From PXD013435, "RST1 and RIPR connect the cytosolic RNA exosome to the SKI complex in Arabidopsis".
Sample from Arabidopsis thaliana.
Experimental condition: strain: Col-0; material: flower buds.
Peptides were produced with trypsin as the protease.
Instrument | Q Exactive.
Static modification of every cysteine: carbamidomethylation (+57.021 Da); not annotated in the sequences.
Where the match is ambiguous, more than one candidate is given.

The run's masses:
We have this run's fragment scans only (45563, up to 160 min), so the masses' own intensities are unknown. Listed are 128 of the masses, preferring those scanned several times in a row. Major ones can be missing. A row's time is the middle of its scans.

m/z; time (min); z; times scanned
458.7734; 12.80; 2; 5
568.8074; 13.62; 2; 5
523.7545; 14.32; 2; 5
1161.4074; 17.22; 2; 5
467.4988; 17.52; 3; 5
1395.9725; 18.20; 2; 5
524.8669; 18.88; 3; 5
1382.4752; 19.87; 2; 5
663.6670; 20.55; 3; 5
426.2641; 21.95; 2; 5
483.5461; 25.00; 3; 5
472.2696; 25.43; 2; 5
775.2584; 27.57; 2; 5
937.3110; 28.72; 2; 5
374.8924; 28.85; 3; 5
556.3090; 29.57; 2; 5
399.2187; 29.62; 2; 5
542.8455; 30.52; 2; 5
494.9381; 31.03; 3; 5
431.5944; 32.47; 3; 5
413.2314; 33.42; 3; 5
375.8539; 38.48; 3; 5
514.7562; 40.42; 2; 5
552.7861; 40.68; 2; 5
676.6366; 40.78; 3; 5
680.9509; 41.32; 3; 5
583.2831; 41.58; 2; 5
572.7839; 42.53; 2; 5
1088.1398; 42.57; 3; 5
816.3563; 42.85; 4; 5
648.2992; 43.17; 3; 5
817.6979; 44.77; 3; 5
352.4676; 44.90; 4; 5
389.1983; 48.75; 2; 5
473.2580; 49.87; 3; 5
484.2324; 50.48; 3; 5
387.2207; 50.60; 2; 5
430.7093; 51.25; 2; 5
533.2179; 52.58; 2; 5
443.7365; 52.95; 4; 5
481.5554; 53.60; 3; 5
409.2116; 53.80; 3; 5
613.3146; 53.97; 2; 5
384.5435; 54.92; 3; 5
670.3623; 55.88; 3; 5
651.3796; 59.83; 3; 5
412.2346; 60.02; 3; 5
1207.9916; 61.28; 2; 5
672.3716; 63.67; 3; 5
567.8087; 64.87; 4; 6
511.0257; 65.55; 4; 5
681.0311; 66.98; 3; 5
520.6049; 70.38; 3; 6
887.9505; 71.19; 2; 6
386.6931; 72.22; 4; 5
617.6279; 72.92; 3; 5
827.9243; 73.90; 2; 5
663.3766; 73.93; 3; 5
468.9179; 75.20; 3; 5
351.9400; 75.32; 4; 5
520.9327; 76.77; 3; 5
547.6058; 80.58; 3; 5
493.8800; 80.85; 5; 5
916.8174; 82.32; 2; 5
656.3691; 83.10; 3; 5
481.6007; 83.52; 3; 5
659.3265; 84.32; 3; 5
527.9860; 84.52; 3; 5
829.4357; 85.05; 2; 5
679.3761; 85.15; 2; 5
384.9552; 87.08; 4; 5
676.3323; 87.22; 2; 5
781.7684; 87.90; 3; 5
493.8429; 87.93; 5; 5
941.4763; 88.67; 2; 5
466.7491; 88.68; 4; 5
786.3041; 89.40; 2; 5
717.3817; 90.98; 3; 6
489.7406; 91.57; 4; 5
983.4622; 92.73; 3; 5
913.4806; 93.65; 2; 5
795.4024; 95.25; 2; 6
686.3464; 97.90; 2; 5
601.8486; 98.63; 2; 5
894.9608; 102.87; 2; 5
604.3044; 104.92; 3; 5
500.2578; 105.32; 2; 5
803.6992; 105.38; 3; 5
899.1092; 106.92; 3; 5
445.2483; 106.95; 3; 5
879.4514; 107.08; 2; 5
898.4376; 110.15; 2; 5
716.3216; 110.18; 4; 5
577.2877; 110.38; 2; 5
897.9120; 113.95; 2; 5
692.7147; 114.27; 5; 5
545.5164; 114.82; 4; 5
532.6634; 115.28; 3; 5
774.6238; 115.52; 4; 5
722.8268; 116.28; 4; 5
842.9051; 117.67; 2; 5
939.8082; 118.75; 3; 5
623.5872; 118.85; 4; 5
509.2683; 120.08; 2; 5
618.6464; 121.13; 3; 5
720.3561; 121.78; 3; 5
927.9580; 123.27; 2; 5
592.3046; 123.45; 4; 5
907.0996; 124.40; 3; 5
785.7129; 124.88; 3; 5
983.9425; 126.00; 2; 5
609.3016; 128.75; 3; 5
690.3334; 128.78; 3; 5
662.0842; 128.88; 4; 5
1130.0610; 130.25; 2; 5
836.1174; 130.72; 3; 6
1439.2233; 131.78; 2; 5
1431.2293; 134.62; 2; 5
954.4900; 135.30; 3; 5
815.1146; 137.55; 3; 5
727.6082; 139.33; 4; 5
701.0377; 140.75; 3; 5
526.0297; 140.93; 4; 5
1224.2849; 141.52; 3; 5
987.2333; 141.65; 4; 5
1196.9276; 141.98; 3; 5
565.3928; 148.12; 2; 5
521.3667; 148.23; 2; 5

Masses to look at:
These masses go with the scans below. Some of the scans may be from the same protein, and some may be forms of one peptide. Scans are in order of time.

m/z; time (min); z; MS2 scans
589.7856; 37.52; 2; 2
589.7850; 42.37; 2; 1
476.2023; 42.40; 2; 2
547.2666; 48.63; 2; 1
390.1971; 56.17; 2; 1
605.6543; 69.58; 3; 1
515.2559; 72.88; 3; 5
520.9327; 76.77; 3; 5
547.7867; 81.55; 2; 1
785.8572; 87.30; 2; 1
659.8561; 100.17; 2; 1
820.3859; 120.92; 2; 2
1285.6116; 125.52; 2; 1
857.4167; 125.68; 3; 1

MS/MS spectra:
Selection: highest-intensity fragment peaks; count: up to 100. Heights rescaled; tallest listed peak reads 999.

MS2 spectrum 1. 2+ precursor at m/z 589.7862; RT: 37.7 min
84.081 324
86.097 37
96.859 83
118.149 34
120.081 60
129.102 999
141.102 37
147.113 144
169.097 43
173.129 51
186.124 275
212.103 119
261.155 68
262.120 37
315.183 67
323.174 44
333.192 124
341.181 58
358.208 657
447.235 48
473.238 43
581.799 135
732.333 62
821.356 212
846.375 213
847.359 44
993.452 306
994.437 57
Annotated peaks:
147.113: y1 +K
261.155: y2 +N
358.208: y3 +P
473.238: y4 +D
732.333: y6 +MQ
846.375: y7 +N
993.452: y8 +F
186.124: b2 +GK
333.192: b3 +F
447.235: b4 +N
821.356: b7 +MQD
129.102: y1-H2O
341.181: y3-NH3
169.097: b2-NH3
315.183: b3-H2O
212.103: int(PN)
262.120: int(FN)
84.081: immonium K-NH3
120.081: immonium F
Best hit: GKFNMQDPNK (confidence 99%)

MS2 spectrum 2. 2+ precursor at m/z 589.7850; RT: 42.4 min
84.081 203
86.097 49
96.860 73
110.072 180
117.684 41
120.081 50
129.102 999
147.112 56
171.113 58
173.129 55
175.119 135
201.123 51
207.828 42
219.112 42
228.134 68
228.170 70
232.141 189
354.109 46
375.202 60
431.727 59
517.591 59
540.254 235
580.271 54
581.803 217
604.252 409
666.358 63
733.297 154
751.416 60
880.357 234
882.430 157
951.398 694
Annotated peaks:
175.119: y1 +R
232.141: y2 +G
604.252: y5 +PCD
733.297: y6 +E
880.357: y7 +F
951.398: y8 +A
540.254: y9^2+ +K
228.170: b2 +VK
219.112: int(AF)
84.081: immonium K-NH3
120.081: immonium F
Best hit: VKAFEPCDGR (confidence 99%)

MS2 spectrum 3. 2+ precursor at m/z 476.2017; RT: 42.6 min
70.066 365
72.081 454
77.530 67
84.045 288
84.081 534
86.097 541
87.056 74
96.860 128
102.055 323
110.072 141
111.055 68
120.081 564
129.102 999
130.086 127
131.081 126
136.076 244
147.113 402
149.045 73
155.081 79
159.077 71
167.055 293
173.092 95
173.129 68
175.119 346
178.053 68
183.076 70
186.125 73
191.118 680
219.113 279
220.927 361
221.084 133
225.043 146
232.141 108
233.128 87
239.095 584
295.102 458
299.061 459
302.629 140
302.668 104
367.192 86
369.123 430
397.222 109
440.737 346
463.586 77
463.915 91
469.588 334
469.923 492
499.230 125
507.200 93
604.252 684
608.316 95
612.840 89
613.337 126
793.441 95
Relative to scan 2, this peptide measures about 227.17 Da lighter. Recurring here: scan 2's y1, y2 and y5.
Annotated peaks:
175.119: y1 +R
232.141: y2 +G
507.200: y4 +CD
604.252: y5 +P
302.629: y5^2+
219.113: b2 +AF
191.118: a2
70.066: immonium P
84.045: immonium E-H2O
102.055: immonium E
120.081: immonium F
Best hit: AFEPCDGR (confidence 95%)

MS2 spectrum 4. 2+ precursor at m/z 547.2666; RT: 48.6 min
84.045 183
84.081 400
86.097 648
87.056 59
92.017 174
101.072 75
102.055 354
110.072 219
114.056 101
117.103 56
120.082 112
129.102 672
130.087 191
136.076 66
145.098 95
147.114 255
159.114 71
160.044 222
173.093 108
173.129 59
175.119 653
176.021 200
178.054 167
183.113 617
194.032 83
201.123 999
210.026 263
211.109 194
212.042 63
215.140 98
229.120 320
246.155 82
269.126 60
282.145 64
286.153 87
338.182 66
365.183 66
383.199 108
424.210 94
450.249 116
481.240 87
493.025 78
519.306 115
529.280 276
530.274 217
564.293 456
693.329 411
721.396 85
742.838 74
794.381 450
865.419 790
Annotated peaks:
175.119: y1 +R
450.249: y3 +FQ
564.293: y4 +N
693.329: y5 +E
794.381: y6 +T
865.419: y7 +A
229.120: b2 +EV
286.153: y2-NH3
424.210: y7-H2O^2+
211.109: b2-H2O
282.145: b3-H2O
383.199: b4-H2O
102.055: a1
201.123: a2
145.098: int(AT-CO)
173.093: int(AT)
84.045: immonium E-H2O
87.056: immonium N
101.072: immonium Q
120.082: immonium F
Best hit: EVATENFQR (confidence 99%)

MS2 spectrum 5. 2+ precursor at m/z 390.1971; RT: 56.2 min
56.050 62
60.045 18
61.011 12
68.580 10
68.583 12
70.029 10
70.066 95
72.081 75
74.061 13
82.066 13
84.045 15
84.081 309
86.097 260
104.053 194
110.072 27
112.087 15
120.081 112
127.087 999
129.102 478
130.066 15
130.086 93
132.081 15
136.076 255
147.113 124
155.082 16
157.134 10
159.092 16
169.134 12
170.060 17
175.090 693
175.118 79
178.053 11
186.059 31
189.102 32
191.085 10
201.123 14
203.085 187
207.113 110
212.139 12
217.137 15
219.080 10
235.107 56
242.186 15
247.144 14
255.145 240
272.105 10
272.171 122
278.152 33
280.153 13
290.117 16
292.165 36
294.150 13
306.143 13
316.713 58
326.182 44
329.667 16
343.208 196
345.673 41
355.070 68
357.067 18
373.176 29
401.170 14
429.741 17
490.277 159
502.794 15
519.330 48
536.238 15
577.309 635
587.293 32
Annotated peaks:
175.118: y1 +R
272.171: y2 +P
343.208: y3 +A
490.277: y4 +F
577.309: y5 +S
203.085: b2 +AM
290.117: b3 +S
255.145: y2-NH3
326.182: y3-NH3
280.153: y5-H2O^2+
345.673: y6-H2O^2+
272.105: b3-H2O
175.090: a2
191.085: int(MS-CO)
207.113: int(SF-CO)
219.080: int(MS)
235.107: int(SF)
306.143: int(SFA)
60.045: immonium S
70.066: immonium P
104.053: immonium M
112.087: immonium R-NH3
120.081: immonium F
Best hit: AMSFAPR (confidence 99%)

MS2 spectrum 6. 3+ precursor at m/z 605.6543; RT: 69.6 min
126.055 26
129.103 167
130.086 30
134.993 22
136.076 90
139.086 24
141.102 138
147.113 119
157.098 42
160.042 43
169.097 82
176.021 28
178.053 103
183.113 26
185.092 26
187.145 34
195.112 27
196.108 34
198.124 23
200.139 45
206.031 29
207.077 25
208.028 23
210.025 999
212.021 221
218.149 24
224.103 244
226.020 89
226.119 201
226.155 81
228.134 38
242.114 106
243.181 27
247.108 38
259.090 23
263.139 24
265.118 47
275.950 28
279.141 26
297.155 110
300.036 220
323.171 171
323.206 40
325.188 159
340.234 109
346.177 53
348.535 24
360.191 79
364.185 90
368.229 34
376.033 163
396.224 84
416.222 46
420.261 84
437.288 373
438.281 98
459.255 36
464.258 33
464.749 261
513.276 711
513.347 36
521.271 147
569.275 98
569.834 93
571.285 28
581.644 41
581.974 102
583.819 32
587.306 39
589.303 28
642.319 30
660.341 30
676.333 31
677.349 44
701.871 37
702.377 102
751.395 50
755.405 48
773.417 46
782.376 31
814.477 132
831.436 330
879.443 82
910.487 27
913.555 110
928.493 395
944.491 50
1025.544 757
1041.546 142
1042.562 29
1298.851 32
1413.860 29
Annotated peaks: no assignments
Best hit: unknown
Part of the spectrum fits: APQVYTIPPPKEQM[+15.9949]AK, charge 3, m/z 605.32; its peaks: y1 147.113, b2 169.097, y2 218.149, b3 297.155, b4 396.224, b7 773.417, y8 944.491, y9 1041.546

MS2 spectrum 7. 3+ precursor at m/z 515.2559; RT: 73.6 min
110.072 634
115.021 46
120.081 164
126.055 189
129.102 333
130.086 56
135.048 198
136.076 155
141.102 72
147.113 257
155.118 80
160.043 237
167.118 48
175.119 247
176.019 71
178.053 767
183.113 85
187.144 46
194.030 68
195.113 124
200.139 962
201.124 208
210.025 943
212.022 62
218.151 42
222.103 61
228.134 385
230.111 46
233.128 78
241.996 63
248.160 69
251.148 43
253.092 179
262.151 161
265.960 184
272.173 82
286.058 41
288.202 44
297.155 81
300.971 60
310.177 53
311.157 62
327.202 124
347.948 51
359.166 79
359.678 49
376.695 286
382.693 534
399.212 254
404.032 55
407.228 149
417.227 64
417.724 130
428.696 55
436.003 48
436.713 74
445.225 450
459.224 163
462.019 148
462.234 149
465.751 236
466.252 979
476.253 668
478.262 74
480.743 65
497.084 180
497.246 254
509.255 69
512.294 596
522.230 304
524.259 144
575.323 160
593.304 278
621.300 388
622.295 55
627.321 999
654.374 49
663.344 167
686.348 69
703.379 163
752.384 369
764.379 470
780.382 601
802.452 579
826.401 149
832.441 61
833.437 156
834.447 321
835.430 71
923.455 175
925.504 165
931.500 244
Annotated peaks:
147.113: y1 +K
310.177: y2 +Y
407.228: y3 +P
478.262: y4 +A
663.344: y6 +AN
826.401: y7 +Y
923.455: y8 +P
462.234: y8^2+
593.304: y10^2+ +YV
359.166: b3 +SRD
522.230: b4 +Y
621.300: b5 +V
311.157: b5^2+
359.678: b6^2+ +P
129.102: y1-H2O
130.086: y1-NH3
509.255: precursor-H2O^3+
136.076: immonium Y
Best hit: SRDYVPYANAPYK (confidence 90%)
Probably mixed in: GGPREPWHDIHSR, charge 3, m/z 515.25; its peaks: y1 175.119, y2 262.151, y3 399.212, b5 497.246, y4 512.294, y5 627.321, y6 764.379, b7 780.382

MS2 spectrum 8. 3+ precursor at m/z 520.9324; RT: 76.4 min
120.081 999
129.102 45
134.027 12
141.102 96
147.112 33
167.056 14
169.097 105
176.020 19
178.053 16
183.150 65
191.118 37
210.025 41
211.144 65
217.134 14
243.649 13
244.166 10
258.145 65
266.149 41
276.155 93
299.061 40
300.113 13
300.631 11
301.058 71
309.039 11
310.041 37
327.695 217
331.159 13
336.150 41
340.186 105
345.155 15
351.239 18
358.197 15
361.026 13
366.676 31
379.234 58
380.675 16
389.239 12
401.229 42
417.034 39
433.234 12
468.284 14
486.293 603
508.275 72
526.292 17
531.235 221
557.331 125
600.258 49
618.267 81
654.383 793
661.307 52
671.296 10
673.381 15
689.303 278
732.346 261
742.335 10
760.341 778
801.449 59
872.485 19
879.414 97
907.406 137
Annotated peaks: no assignments
Best hit: no reliable match

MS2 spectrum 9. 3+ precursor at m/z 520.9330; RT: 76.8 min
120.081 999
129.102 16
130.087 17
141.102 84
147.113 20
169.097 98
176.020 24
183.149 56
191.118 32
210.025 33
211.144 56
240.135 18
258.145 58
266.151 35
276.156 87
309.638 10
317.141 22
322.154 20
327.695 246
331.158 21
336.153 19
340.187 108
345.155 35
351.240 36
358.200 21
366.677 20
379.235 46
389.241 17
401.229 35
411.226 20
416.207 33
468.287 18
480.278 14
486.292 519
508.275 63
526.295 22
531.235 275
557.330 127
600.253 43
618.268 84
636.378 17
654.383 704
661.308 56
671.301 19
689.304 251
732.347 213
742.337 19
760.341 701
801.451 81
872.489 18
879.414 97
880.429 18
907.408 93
Annotated peaks: no assignments
Best hit: no peptide assigned

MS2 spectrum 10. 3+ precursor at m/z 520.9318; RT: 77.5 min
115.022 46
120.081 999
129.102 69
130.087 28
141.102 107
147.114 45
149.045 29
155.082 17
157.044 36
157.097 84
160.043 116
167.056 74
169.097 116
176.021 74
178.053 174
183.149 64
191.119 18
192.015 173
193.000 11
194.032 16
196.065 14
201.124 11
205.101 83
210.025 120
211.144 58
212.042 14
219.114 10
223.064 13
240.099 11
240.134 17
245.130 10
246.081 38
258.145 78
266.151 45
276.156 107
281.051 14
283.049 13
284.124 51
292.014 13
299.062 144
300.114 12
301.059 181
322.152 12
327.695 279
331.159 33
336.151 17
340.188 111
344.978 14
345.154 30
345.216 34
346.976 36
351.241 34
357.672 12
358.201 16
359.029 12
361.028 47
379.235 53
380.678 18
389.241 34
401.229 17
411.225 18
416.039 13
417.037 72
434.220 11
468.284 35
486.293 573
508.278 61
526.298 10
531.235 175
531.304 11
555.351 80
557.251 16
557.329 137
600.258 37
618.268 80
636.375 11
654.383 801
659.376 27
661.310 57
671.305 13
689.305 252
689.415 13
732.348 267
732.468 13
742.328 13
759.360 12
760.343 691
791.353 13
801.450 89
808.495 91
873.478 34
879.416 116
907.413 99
Annotated peaks: no assignments
Best hit: not identified

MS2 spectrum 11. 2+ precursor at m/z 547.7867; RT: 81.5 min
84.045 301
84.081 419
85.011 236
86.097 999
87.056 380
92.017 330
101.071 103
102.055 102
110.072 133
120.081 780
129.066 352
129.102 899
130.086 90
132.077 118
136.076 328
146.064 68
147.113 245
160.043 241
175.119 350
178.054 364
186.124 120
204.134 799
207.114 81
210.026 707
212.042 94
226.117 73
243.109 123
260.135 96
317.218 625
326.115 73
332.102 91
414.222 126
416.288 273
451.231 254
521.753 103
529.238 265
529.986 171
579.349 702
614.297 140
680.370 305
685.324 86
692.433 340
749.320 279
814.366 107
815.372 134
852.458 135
Annotated peaks:
147.113: y1 +K
204.134: y2 +G
317.218: y3 +L
416.288: y4 +V
579.349: y5 +Y
692.433: y6 +L
852.458: y7 +C
129.066: b2 +AG
243.109: b3 +N
129.102: y1-H2O
130.086: y1-NH3
186.124: y2-H2O
101.071: a2
332.102: int(GNC)
84.081: immonium K-NH3
86.097: immonium L/I
87.056: immonium N
136.076: immonium Y
Best hit: AGNCLYVLGK (confidence 99%)
Probably mixed in: NREEVGEFTKFER, charge 3, m/z 547.61; its peaks: y1 175.119, y3 451.231, b4 529.238, y5 680.370, b6 685.324, b7 814.366

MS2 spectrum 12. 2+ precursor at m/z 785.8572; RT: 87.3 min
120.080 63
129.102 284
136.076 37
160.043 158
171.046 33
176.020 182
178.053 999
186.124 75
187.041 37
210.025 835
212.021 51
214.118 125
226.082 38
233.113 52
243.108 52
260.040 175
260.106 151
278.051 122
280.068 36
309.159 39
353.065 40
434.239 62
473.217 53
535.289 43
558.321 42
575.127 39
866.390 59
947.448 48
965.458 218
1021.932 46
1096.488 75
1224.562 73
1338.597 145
Annotated peaks:
233.113: y2 +VD
434.239: b4
535.289: b5 +T
866.390: b8 +SED
965.458: b9 +V
1096.488: b10 +M
1224.562: b11 +Q
1338.597: b12 +N
947.448: b9-H2O
120.080: immonium F
Best hit: GTKFTSEDVMQNVD (confidence 99%)

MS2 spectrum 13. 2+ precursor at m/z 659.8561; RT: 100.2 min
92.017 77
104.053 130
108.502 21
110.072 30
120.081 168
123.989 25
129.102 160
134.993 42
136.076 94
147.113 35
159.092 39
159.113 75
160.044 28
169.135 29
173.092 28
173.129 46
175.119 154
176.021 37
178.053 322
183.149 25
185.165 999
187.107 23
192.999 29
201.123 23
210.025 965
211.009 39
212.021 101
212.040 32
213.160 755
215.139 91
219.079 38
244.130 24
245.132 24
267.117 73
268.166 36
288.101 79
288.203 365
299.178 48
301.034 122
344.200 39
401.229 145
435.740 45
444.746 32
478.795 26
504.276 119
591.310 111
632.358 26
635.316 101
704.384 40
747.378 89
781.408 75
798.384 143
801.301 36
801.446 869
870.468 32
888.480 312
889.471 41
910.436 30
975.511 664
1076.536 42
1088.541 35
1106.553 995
Annotated peaks:
175.119: y1 +R
288.203: y2 +L
504.276: y4 +TD
591.310: y5 +S
801.446: y7 +PL
401.229: y7^2+
888.480: y8 +S
444.746: y8^2+
975.511: y9 +S
1106.553: y10 +M
213.160: b2 +VI
344.200: b3 +M
870.468: y8-H2O
435.740: y8-H2O^2+
1088.541: y10-H2O
185.165: a2
173.129: int(LS-CO)
201.123: int(LS)
219.079: int(MS)
245.132: int(IM)
104.053: immonium M
Best hit: VIMSSPLSTDLR (confidence 99%)

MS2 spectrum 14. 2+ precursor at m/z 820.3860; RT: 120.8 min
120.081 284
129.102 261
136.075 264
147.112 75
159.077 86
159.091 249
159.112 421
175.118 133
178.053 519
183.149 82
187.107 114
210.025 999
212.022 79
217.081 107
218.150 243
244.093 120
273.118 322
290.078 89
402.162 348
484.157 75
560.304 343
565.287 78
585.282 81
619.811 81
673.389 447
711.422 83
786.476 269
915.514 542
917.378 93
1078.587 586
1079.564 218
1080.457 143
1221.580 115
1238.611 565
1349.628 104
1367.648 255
Annotated peaks:
147.112: y1 +K
218.150: y2 +A
560.304: y5 +NDL
673.389: y6 +L
786.476: y7 +L
915.514: y8 +E
1078.587: y9 +Y
1238.611: y10 +C
619.811: y10^2+
1367.648: y11 +E
159.077: b2 +TG
273.118: b3 +N
402.162: b4 +E
1080.457: b9
129.102: y1-H2O
1221.580: y10-NH3
1349.628: y11-H2O
244.093: int(NE)
290.078: int(EC)
136.075: immonium Y
Best hit: TGNECYELLNDLAK (confidence 99%)

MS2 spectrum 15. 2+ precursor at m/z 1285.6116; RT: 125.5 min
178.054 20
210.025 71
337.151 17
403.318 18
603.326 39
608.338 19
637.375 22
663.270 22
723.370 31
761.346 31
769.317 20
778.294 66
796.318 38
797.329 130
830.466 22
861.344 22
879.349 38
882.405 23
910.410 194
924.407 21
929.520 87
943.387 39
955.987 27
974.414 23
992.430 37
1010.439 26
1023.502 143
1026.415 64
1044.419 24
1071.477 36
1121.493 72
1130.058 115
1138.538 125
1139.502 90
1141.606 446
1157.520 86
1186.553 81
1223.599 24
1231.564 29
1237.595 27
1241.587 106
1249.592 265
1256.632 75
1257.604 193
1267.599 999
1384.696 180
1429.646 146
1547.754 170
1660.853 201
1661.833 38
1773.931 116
Annotated peaks:
603.326: y5
830.466: y7 +VQ
929.520: y8 +V
1141.606: y10 +PD
1256.632: y11 +D
1384.696: y13 +GA
1547.754: y14 +Y
1660.853: y15 +L
1773.931: y16 +L
955.987: y17^2+ +H
797.329: b7
910.410: b8 +L
1023.502: b9 +L
1186.553: b10 +Y
1429.646: b13 +GAD
1241.587: y22-NH3^2+
Best hit: AQEEMAHLLYGADPDVVQPMTVR (confidence 90%)

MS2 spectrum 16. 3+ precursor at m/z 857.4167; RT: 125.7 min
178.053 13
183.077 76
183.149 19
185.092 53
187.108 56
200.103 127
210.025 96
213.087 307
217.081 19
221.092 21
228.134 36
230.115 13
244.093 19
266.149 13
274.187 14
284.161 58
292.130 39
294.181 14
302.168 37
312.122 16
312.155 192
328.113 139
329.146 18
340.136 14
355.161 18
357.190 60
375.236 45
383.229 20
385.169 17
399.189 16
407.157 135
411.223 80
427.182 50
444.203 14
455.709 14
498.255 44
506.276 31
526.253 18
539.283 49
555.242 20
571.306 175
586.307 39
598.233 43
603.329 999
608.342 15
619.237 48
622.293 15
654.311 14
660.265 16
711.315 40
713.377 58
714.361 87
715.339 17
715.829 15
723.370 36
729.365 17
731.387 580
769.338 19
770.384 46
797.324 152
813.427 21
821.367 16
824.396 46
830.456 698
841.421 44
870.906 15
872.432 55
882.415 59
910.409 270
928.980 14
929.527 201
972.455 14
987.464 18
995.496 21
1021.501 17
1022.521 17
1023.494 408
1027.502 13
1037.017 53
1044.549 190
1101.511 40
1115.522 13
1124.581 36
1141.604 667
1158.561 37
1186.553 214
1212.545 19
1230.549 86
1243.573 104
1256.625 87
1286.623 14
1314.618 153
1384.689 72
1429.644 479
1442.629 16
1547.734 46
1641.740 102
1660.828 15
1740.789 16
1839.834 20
Same neutral mass as scan 15, in a different charge state and at about the same time. Recurring here: scan 15's b13, y5, y7, y8, y10, y11, y13 and y15.
Annotated peaks:
274.187: y2 +VR
375.236: y3 +T
506.276: y4 +M
603.329: y5 +P
302.168: y5^2+
731.387: y6 +Q
830.456: y7 +V
929.527: y8 +V
1044.549: y9 +D
1141.604: y10 +P
571.306: y10^2+
1256.625: y11 +D
1384.689: y13 +GA
1660.828: y15 +LY
200.103: b2 +AQ
329.146: b3 +E
660.265: b6 +EMA
797.324: b7 +H
910.409: b8 +L
455.709: b8^2+
1023.494: b9 +L
1186.553: b10 +Y
1243.573: b11 +G
622.293: b11^2+
1314.618: b12 +A
1429.644: b13 +D
1641.740: b15 +PD
821.367: b15^2+
1740.789: b16 +V
870.906: b16^2+
586.307: y5-NH3
713.377: y6-H2O
714.361: y6-NH3
357.190: y6-H2O^2+
813.427: y7-NH3
1124.581: y10-NH3
183.077: b2-NH3
312.122: b3-NH3
882.415: a8
995.496: a9
1158.561: a10
1286.623: a12
185.092: int(DP-CO)
213.087: int(DP)
221.092: int(YG)
228.134: int(VQ)
244.093: int(GAD)
292.130: int(YGA)
312.155: int(PDV)
328.113: int(DPD)
407.157: int(YGAD)
411.223: int(PDVV)
427.182: int(DPDV)
539.283: int(PDVVQ)
Best hit: AQEEMAHLLYGADPDVVQPMTVR (confidence 99%)

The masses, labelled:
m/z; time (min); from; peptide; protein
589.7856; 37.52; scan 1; GKFNMQDPNK; At5g26710
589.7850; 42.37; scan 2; VKAFEPCDGR; At1g26850
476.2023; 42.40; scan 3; AFEPCDGR; At1g26850
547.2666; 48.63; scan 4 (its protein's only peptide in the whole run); EVATENFQR; ATJ13 (rests on one peptide)
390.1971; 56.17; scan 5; AMSFAPR; At1g26850 (or a close relative)
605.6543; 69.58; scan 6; unassigned; -
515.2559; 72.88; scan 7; SRDYVPYANAPYK; At1g26850
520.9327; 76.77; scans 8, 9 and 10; unassigned; -
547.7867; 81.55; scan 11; AGNCLYVLGK; At2g32450 (or a close relative)
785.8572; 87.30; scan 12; GTKFTSEDVMQNVD; RPL26A
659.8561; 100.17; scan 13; VIMSSPLSTDLR; RPL26A
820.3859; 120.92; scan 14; TGNECYELLNDLAK; ESM1
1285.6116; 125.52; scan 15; AQEEMAHLLYGADPDVVQPMTVR; ESM1
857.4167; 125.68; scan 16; AQEEMAHLLYGADPDVVQPMTVR; ESM1

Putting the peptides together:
- Scans 2, 3, 5 and 7: 4 peptides of Probable methyltransferase PMT2 (At1g26850, B9DFI7). These scans cover residues 83-92, 146-158 and 232-238 of its 616 residues. 1 of the peptides could also come from a close relative.
- Scans 12 and 13: 2 peptides of Large ribosomal subunit protein uL24z (RPL26A, P51414). These scans cover residues 28-39 and 133-146 of its 146 residues.
- Scans 14, 15 and 16: 2 peptides of GDSL esterase/lipase ESM1 (ESM1, Q9LJG3). These scans cover residues 225-238 and 332-354 of its 392 residues.